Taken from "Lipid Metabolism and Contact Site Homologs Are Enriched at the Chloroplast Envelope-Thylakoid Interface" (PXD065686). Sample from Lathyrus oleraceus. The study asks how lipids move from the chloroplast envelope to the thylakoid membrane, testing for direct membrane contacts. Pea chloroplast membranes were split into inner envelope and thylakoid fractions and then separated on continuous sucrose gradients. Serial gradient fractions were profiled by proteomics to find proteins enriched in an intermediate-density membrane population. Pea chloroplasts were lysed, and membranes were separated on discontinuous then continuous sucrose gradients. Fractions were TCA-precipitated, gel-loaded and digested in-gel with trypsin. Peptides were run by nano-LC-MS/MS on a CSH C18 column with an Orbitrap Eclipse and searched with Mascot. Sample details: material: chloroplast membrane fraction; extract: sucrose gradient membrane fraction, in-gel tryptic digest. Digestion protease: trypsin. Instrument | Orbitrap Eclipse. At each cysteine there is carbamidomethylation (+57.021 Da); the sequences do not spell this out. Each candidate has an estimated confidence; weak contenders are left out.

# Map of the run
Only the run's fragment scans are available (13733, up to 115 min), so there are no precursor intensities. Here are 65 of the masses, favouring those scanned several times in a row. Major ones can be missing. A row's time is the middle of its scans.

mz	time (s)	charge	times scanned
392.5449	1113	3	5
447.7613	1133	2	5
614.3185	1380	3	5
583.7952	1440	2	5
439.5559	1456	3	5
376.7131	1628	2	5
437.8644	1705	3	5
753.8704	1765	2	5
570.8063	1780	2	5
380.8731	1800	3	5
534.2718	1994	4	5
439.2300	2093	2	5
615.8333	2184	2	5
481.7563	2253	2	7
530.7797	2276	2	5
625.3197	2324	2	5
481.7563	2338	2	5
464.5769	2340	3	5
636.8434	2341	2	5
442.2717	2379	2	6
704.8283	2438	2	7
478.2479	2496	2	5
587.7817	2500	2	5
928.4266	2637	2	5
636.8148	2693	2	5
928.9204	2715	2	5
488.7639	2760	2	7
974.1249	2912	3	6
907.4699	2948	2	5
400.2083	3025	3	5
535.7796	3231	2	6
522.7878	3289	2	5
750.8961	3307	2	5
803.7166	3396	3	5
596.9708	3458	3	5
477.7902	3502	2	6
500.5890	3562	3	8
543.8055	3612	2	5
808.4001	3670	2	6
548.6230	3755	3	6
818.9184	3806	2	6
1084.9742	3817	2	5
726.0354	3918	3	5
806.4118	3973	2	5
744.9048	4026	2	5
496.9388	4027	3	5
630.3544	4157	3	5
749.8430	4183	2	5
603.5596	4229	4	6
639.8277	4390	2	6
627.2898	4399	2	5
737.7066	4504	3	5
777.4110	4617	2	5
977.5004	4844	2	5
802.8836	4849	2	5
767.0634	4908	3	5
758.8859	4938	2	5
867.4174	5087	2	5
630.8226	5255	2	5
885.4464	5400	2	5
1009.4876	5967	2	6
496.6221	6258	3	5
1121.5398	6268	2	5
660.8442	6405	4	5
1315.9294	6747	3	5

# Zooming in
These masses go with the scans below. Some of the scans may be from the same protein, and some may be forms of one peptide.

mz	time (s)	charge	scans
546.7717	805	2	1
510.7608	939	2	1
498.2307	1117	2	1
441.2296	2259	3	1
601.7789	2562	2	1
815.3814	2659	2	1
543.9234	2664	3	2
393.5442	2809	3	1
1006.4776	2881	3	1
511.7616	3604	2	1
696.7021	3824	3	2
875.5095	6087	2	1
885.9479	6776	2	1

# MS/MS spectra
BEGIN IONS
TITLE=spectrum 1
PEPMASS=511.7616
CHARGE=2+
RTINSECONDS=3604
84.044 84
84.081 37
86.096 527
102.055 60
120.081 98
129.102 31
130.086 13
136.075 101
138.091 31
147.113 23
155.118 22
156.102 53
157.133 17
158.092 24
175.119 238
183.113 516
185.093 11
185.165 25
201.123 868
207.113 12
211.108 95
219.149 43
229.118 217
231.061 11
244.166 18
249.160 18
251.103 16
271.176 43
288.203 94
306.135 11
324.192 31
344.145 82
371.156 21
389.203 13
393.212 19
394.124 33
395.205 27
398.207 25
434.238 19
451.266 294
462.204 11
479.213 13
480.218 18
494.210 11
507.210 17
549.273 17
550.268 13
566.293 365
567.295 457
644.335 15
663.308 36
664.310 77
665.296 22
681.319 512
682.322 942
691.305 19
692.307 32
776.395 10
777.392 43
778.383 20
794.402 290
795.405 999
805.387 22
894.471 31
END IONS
What each peak is:
175.12: y1 +R
288.20: y2 +L
451.27: y3 +Y
566.29: y4 +D
681.32: y5 +D
794.40: y6 +L
229.12: b2 +EV
158.09: y1-NH3
271.18: y2-NH3
434.24: y3-NH3
663.31: y5-H2O
776.40: y6-H2O
211.11: b2-H2O
324.19: b3-H2O
102.06: a1
201.12: a2
231.06: int. DD
344.15: int. LDD
394.12: int. DDY
507.21: int. LDDY
84.04: Imm-E-H2O
86.10: Imm-L/I
136.08: Imm-Y
Likeliest peptide: EVLDDYLR
Conf.: 0.99
From: Geranylgeranyl diphosphate reductase, chloroplastic (KIW84_041657, A0A9D4XD85)

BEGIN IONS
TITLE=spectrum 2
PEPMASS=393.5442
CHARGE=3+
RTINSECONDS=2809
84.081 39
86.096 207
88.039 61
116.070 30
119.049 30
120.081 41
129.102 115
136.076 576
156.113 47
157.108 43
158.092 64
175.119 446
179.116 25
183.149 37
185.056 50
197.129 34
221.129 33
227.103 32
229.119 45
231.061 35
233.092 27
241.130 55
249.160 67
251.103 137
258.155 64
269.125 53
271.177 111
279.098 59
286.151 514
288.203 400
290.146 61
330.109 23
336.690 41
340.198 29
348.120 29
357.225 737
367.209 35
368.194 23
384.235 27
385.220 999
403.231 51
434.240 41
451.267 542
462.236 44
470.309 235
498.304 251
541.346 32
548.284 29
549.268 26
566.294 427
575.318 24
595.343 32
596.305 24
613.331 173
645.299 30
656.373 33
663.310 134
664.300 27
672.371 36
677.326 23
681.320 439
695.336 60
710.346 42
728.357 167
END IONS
Against scan 1, this peptide measures about 156.10 Da heavier. Recurring here: scan 1's y1, y2, y3, y4 and y5. Shifted by that mass: that scan's b2 to 385.22 (b3 here).
What each peak is:
175.12: y1 +R
288.20: y2 +L
451.27: y3 +Y
566.29: y4 +D
681.32: y5 +D
286.15: b2 +RE
385.22: b3 +V
498.30: b4 +L
613.33: b5 +D
728.36: b6 +D
157.11: y1-H2O
158.09: y1-NH3
271.18: y2-NH3
434.24: y3-NH3
548.28: y4-H2O
549.27: y4-NH3
663.31: y5-H2O
664.30: y5-NH3
269.13: b2-NH3
367.21: b3-H2O
368.19: b3-NH3
596.31: b5-NH3
710.35: b6-H2O
258.16: a2
357.23: a3
470.31: a4
229.12: int. EV
231.06: int. DD
251.10: int. DY-CO
279.10: int. DY
86.10: Imm-L/I
88.04: Imm-D
136.08: Imm-Y
Likeliest peptide: REVLDDYLR
Conf.: 0.99
From: Geranylgeranyl diphosphate reductase, chloroplastic (KIW84_041657, A0A9D4XD85)

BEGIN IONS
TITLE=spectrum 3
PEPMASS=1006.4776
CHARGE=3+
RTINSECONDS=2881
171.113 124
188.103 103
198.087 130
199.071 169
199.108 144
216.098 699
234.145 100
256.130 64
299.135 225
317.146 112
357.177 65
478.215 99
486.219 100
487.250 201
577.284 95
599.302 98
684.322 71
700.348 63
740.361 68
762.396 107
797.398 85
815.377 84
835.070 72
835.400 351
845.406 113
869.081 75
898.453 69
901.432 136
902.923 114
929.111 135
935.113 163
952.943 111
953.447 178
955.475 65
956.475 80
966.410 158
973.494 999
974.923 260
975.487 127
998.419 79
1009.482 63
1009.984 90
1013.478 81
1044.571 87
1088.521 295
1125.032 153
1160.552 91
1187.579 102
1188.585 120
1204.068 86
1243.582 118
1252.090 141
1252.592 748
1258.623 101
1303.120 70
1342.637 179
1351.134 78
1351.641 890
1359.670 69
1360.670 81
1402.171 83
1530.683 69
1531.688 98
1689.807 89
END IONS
What each peak is:
234.15: y2 +SK
478.22: y4 +DE
577.28: y5 +V
762.40: y7 +GK
973.49: y9 +PN
487.25: y9^2
1088.52: y10 +D
1187.58: y11 +V
1258.62: y12 +A
1359.67: y13 +T
1689.81: y16 +N[Deamidated]SQ
845.41: y16^2
952.94: y18^2 +TN
1009.48: y19^2 +I
1252.09: y24^2
1351.13: y26^2 +PT
216.10: b2 +NT
317.15: b3 +T
1530.68: b15
955.48: y9-H2O
956.48: y9-NH3
1342.64: y13-NH3
1243.58: y24-NH3^2
198.09: b2-H2O
199.07: b2-NH3
299.14: b3-H2O
188.10: a2
171.11: int. AV
199.11: int. TP
256.13: int. PSA
357.18: int. TPSA
486.22: int. PSATE
599.30: int. PSATEI
953.45: y18^2 13C
1009.98: y19^2 13C
1188.59: y11 13C
1360.67: y13 13C
1531.69: b15 13C
Likeliest peptide: NTTPTPSATEITNN[Deamidated]SQTAVDPNGKVDESK
Conf.: 0.65
Other candidates: NTTPTPSATEITNNSQ[Deamidated]TAVDPNGKVDESK - 0.20; NTTPTPSATEITN[Deamidated]NSQTAVDPNGKVDESK - 0.10
Localization is not certain.
From: Sec-independent protein translocase protein TATB, chloroplastic (TATB, Q94G16)

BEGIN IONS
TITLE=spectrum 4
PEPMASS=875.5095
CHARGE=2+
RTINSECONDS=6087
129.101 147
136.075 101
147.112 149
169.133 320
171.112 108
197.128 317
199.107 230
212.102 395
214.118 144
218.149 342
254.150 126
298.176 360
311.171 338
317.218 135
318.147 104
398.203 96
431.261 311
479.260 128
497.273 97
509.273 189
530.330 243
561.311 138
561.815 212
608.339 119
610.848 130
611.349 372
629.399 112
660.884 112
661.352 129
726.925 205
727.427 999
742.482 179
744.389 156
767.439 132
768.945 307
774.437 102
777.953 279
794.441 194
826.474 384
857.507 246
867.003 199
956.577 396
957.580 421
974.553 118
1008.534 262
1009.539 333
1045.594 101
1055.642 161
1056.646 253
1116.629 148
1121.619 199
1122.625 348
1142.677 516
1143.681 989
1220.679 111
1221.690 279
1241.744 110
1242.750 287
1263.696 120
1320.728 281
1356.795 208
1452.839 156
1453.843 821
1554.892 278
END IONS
What each peak is:
147.11: y1 +K
218.15: y2 +A
317.22: y3 +V
431.26: y4 +N
530.33: y5 +V
629.40: y6 +V
742.48: y7 +L
857.51: y8 +D
956.58: y9 +V
1055.64: y10 +V
1142.68: y11 +S
1241.74: y12 +V
1452.84: y14 +PN
726.93: y14^2
197.13: b2 +VP
298.18: b3 +T
509.27: b5 +PN
608.34: b6 +V
794.44: b8 +SV
1008.53: b10 +VD
1121.62: b11 +L
1220.68: b12 +V
129.10: y1-H2O
169.13: a2
867.00: prec-NH3^2
311.17: int. PNV
398.20: int. PNVS
497.27: int. PNVSV
957.58: y9 13C
1009.54: b10 13C
Likeliest peptide: VPTPNVSVVDLVVNVAK
Conf.: 0.98
From: Glyceraldehyde-3-phosphate dehydrogenase B, chloroplastic (GAPB, P12859)

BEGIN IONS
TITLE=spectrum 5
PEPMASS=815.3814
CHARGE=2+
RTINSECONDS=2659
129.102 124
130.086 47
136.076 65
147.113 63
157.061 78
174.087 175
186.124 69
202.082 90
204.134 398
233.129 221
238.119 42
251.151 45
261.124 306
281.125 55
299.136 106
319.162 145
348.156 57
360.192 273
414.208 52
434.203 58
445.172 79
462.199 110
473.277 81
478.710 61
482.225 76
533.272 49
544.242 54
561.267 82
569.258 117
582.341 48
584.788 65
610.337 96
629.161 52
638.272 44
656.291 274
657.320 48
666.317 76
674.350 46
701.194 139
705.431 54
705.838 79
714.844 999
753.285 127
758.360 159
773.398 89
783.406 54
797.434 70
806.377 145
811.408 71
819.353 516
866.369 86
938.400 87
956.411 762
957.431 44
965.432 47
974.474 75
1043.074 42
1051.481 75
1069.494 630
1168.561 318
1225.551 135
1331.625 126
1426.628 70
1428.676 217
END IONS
What each peak is:
147.11: y1 +K
204.13: y2 +G
319.16: y3 +D
482.23: y4 +Y
569.26: y5 +S
656.29: y6 +S
819.35: y7 +Y
956.41: y8 +H
478.71: y8^2
1069.49: y9 +L
1168.56: y10 +V
584.79: y10^2
1331.63: y11 +Y
666.32: y11^2
1428.68: y12 +P
714.84: y12^2
758.36: y13^2 +S
202.08: b2 +NS
299.14: b3 +P
462.20: b4 +Y
561.27: b5 +V
674.35: b6 +L
811.41: b7 +H
974.47: b8 +Y
1426.63: b12
129.10: y1-H2O
130.09: y1-NH3
186.12: y2-H2O
638.27: y6-H2O
938.40: y8-H2O
1051.48: y9-H2O
705.84: y12-H2O^2
281.13: b3-H2O
445.17: b4-NH3
544.24: b5-NH3
657.32: b6-NH3
174.09: a2
434.20: a4
533.27: a5
806.38: prec-H2O^2
233.13: int. PY-CO
251.15: int. LH
261.12: int. PY
348.16: int. SPY
360.19: int. PYV
473.28: int. PYVL
610.34: int. PYVLH
773.40: int. PYVLHY
136.08: Imm-Y
Likeliest peptide: NSPYVLHYSSYDGK
Conf.: 0.99
From: Geranylgeranyl diphosphate reductase, chloroplastic (KIW84_041657, A0A9D4XD85)

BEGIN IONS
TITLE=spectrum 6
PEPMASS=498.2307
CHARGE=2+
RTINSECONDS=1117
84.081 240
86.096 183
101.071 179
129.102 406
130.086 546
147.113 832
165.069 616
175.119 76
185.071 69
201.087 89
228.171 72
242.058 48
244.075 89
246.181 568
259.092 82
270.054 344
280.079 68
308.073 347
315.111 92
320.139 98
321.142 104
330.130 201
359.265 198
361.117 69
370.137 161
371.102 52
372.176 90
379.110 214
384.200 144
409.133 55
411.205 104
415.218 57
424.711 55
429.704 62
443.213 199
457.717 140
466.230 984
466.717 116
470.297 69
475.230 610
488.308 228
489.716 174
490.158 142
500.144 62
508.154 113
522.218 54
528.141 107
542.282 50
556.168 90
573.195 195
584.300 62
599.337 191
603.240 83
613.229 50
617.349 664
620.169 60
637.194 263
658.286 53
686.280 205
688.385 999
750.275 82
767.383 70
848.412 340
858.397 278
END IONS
What each peak is:
147.11: y1 +K
246.18: y2 +V
359.27: y3 +I
488.31: y4 +E
617.35: y5 +E
688.39: y6 +A
848.41: y7 +C
424.71: y7^2
308.07: b2 +M[Oxidation]C
379.11: b3 +A
508.15: b4 +E
637.19: b5 +E
750.28: b6 +I
129.10: y1-H2O
130.09: y1-NH3
228.17: y2-H2O
470.30: y4-H2O
599.34: y5-H2O
244.08: b2-CH4SO
315.11: b3-CH4SO
573.20: b5-CH4SO
686.28: b6-CH4SO
280.08: a2
466.23: prec-CH4SO^2
489.72: prec-NH3^2
201.09: int. AE
259.09: int. EE
330.13: int. AEE
361.12: int. CAE
372.18: int. EEI
443.21: int. AEEI
490.16: int. CAEE
84.08: Imm-K-NH3
86.10: Imm-L/I
Likeliest peptide: M[Oxidation]CAEEIVK
Conf.: 0.99
From: Geranylgeranyl diphosphate reductase, chloroplastic (KIW84_041657, A0A9D4XD85)

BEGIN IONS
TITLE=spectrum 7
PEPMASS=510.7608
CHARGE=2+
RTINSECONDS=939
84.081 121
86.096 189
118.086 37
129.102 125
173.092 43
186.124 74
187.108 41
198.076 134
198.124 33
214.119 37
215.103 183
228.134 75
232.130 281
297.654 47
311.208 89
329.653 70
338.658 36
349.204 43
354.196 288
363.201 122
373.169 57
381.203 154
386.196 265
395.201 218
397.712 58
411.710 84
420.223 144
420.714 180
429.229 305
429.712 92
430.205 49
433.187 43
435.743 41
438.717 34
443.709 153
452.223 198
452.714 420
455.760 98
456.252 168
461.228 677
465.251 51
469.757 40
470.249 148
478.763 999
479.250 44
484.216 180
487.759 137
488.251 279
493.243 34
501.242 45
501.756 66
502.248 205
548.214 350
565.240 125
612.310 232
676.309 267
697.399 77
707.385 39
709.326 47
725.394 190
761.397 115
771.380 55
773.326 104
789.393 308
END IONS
What each peak is:
118.09: y1 +V
232.13: y2 +N
433.19: b3 +REM[Oxidation]
548.21: b4 +D
676.31: b5 +K
338.66: b5^2
789.39: b6 +L
395.20: b6^2
452.22: b7^2 +N
214.12: y2-H2O
215.10: y2-NH3
484.22: b4-CH4SO
612.31: b5-CH4SO
329.65: b5-H2O^2
725.39: b6-CH4SO
771.38: b6-H2O
386.20: b6-H2O^2
443.71: b7-NH3^2
761.40: a6
478.76: prec-CH4SO^2
501.76: prec-H2O^2
502.25: prec-NH3^2
84.08: Imm-K-NH3
86.10: Imm-L/I
Likeliest peptide: REM[Oxidation]DKLNV
Conf.: 0.99
From: Geranylgeranyl diphosphate reductase, chloroplastic (KIW84_041657, A0A9D4XD85)

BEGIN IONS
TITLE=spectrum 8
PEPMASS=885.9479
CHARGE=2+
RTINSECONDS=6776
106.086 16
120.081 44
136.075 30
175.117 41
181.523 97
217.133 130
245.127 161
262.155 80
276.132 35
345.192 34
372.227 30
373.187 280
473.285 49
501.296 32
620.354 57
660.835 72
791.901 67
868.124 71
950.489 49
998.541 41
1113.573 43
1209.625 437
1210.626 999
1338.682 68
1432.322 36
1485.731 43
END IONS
What each peak is: nothing assigned
Likeliest peptide: unassigned

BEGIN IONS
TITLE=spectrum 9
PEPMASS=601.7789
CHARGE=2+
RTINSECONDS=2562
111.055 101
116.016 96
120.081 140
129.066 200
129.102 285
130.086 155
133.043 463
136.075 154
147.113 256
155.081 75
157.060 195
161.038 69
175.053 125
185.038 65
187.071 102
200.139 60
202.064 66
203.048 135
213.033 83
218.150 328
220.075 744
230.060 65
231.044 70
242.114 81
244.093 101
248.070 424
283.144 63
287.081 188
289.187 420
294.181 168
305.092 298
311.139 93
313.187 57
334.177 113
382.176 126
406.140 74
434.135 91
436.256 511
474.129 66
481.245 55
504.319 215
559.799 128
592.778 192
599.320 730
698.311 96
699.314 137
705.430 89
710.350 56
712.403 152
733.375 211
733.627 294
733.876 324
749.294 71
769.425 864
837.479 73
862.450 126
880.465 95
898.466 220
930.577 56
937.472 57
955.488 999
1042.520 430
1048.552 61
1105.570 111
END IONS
What each peak is:
147.11: y1 +K
218.15: y2 +A
289.19: y3 +A
436.26: y4 +F
599.32: y5 +Y
712.40: y6 +I
769.43: y7 +G
898.47: y8 +E
955.49: y9 +G
1042.52: y10 +S
248.07: b2 +CS
305.09: b3 +G
434.14: b4 +E
129.10: y1-H2O
130.09: y1-NH3
200.14: y2-H2O
880.47: y8-H2O
937.47: y9-H2O
230.06: b2-H2O
287.08: b3-H2O
749.29: b7-H2O
133.04: a1
220.08: a2
406.14: a4
592.78: prec-H2O^2
187.07: int. GE
244.09: int. GEG
283.14: int. YF-CO
311.14: int. YF
334.18: int. GIY
382.18: int. YFA
481.25: int. GIYF
120.08: Imm-F
136.08: Imm-Y
Likeliest peptide: CSGEGIYFAAK
Conf.: 0.99
From: Geranylgeranyl diphosphate reductase, chloroplastic (KIW84_041657, A0A9D4XD85)

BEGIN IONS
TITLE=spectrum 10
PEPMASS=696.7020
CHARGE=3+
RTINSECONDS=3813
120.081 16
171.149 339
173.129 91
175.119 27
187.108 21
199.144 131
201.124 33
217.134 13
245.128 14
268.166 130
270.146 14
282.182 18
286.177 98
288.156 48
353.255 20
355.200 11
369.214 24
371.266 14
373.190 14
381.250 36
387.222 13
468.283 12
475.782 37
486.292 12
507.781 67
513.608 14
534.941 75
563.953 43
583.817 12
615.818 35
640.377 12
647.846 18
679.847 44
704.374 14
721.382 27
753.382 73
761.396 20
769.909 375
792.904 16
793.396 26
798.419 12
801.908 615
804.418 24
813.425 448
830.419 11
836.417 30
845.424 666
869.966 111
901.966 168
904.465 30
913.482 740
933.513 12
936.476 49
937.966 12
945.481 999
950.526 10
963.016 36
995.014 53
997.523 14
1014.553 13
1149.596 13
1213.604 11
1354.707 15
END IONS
What each peak is:
175.12: y1 +R
704.37: y6
1014.55: y9 +GPR
507.78: y9^2
615.82: y11^2 +SE
679.85: y12^2 +Q
753.38: y13^2 +F
801.91: y14^2 +P
845.42: y15^2 +S
901.97: y16^2 +I
945.48: y17^2 +S
995.01: y18^2 +V
199.14: b2 +VV
286.18: b3 +S
486.29: b5 +IS
245.13: y2-NH3
640.38: y6-CH4SO
997.52: y9-NH3
475.78: y9-CH4SO^2
1213.60: y11-NH3
583.82: y11-CH4SO^2
647.85: y12-CH4SO^2
721.38: y13-CH4SO^2
769.91: y14-CH4SO^2
792.90: y14-H2O^2
793.40: y14-NH3^2
813.43: y15-CH4SO^2
836.42: y15-H2O^2
869.97: y16-CH4SO^2
913.48: y17-CH4SO^2
936.48: y17-H2O^2
963.02: y18-CH4SO^2
268.17: b3-H2O
381.25: b4-H2O
468.28: b5-H2O
171.15: a2
173.13: int. SI-CO
187.11: int. VS
201.12: int. SI
270.15: int. SIS-H2O
288.16: int. SIS
373.19: int. PFQ
387.22: int. VSIS
120.08: Imm-F
Likeliest peptide: VVSISPFQSEGPRPVM[Oxidation]VSR
Conf.: 0.99
From: Translocase of chloroplast 34 (TOC34, Q41009)

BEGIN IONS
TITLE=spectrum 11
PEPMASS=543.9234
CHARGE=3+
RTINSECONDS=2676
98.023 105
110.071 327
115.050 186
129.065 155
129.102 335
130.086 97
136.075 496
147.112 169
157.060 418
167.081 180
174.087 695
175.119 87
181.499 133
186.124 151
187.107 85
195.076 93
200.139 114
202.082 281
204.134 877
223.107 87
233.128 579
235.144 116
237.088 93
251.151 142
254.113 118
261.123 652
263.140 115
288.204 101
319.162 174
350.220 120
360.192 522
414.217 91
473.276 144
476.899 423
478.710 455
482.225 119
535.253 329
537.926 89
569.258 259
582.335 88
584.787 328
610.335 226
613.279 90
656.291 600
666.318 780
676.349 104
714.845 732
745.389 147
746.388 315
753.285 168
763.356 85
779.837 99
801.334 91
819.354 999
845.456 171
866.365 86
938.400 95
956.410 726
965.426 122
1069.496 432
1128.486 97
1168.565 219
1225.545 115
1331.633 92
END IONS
Same neutral mass as scan 5, at another charge and at about the same time. Recurring here: that scan's y8, y8^2, y9, y10, y10^2, y11, y11^2 and y12^2.
What each peak is:
147.11: y1 +K
204.13: y2 +G
319.16: y3 +D
482.23: y4 +Y
569.26: y5 +S
656.29: y6 +S
819.35: y7 +Y
956.41: y8 +H
478.71: y8^2
1069.50: y9 +L
535.25: y9^2
1168.57: y10 +V
584.79: y10^2
1331.63: y11 +Y
666.32: y11^2
714.85: y12^2 +P
476.90: y12^3
202.08: b2 +NS
129.10: y1-H2O
130.09: y1-NH3
186.12: y2-H2O
187.11: y2-NH3
938.40: y8-H2O
174.09: a2
537.93: prec-H2O^3
233.13: int. PY-CO
235.14: int. YV-CO
251.15: int. LH
261.12: int. PY
263.14: int. YV
350.22: int. VLH
360.19: int. PYV
414.22: int. LHY
473.28: int. PYVL
610.34: int. PYVLH
110.07: Imm-H
136.08: Imm-Y
Likeliest peptide: NSPYVLHYSSYDGK
Conf.: 0.99
From: Geranylgeranyl diphosphate reductase, chloroplastic (KIW84_041657, A0A9D4XD85)

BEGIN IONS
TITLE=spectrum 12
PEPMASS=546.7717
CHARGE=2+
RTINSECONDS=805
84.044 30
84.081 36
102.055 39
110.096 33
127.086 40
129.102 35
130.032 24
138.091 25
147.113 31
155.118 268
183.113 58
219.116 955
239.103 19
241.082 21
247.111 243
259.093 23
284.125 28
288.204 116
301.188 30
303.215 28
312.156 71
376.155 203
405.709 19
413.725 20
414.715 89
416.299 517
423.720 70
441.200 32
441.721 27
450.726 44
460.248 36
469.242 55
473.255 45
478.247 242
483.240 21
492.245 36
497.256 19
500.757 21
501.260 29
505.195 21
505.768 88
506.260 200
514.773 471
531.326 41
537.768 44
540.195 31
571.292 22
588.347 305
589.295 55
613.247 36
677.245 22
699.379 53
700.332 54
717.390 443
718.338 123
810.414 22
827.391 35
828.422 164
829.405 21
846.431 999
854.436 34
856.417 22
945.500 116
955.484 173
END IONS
What each peak is:
147.11: y1 +K
303.22: y2 +R
416.30: y3 +L
531.33: y4 +D
588.35: y5 +G
717.39: y6 +E
846.43: y7 +E
423.72: y7^2
945.50: y8 +V
473.26: y8^2
247.11: b2 +M[Oxidation]V
376.16: b3 +E
505.20: b4 +E
677.25: b6 +GD
129.10: y1-H2O
699.38: y6-H2O
828.42: y7-H2O
829.41: y7-NH3
414.72: y7-H2O^2
183.11: b2-CH4SO
312.16: b3-CH4SO
441.20: b4-CH4SO
613.25: b6-CH4SO
219.12: a2
514.77: prec-CH4SO^2
537.77: prec-H2O^2
241.08: int. EE-H2O
259.09: int. EE
84.04: Imm-E-H2O
84.08: Imm-K-NH3
102.06: Imm-E
Likeliest peptide: M[Oxidation]VEEGDLRK
Conf.: 0.99
From: Geranylgeranyl diphosphate reductase, chloroplastic (KIW84_041657, A0A9D4XD85)

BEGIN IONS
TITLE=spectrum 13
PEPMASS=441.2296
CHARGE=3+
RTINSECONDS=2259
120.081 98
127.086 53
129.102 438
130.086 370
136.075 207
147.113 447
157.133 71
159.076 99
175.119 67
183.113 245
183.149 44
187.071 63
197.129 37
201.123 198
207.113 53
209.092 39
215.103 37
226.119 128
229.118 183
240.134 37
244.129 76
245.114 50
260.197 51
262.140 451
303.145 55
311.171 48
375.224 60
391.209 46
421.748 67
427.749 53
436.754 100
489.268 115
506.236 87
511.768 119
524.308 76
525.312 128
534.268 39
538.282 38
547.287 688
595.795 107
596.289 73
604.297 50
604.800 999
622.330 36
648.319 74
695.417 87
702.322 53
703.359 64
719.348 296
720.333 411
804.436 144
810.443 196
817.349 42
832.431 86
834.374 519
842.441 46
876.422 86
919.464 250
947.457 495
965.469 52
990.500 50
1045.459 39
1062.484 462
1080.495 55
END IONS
What each peak is:
147.11: y1 +K
262.14: y2 +D
375.22: y3 +L
489.27: y4 +N
604.30: y5 +D
703.36: y6 +V
511.77: y8^2 +YR
547.29: y9^2 +A
604.80: y10^2 +D
229.12: b2 +LD
947.46: b8
129.10: y1-H2O
130.09: y1-NH3
244.13: y2-H2O
245.11: y2-NH3
842.44: y7-NH3
538.28: y9-H2O^2
595.80: y10-H2O^2
596.29: y10-NH3^2
201.12: a2
919.46: a8
159.08: int. DA-CO
187.07: int. DA
215.10: int. VD
391.21: int. AYR
506.24: int. DAYR
534.27: int. YRVD
136.08: Imm-Y
Likeliest peptide: LDAYRVDNLDK
Conf.: 0.99
From: Translocase of chloroplast 34 (TOC34, Q41009)

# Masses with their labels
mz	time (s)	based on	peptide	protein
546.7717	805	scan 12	M[Oxidation]VEEGDLRK	Geranylgeranyl diphosphate reductase, chloroplastic (A0A9D4XD85)
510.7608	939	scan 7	REM[Oxidation]DKLNV	Geranylgeranyl diphosphate reductase, chloroplastic (A0A9D4XD85)
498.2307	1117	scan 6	M[Oxidation]CAEEIVK	Geranylgeranyl diphosphate reductase, chloroplastic (A0A9D4XD85)
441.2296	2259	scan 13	LDAYRVDNLDK	TOC34
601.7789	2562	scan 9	CSGEGIYFAAK	Geranylgeranyl diphosphate reductase, chloroplastic (A0A9D4XD85)
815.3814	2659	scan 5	NSPYVLHYSSYDGK	Geranylgeranyl diphosphate reductase, chloroplastic (A0A9D4XD85)
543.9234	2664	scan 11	NSPYVLHYSSYDGK	Geranylgeranyl diphosphate reductase, chloroplastic (A0A9D4XD85)
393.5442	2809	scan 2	REVLDDYLR	Geranylgeranyl diphosphate reductase, chloroplastic (A0A9D4XD85)
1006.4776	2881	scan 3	NTTPTPSATEITNN[Deamidated]SQTAVDPNGKVDESK (site uncertain)	TATB
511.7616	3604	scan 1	EVLDDYLR	Geranylgeranyl diphosphate reductase, chloroplastic (A0A9D4XD85)
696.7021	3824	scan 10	VVSISPFQSEGPRPVM[Oxidation]VSR	TOC34
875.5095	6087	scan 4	VPTPNVSVVDLVVNVAK	GAPB
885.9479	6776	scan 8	not assigned	-

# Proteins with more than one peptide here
- Scans 1, 2, 5, 6, 7, 9, 11 and 12: 7 peptides of Geranylgeranyl diphosphate reductase, chloroplastic (KIW84_041657, A0A9D4XD85). These scans cover residues 142-150, 175-188, 336-346, 350-357, 365-373 and 455-462 of its 462 residues.
- Scans 10 and 13: 2 peptides of Translocase of chloroplast 34 (TOC34, Q41009). These scans cover residues 64-82 and 129-139 of its 310 residues.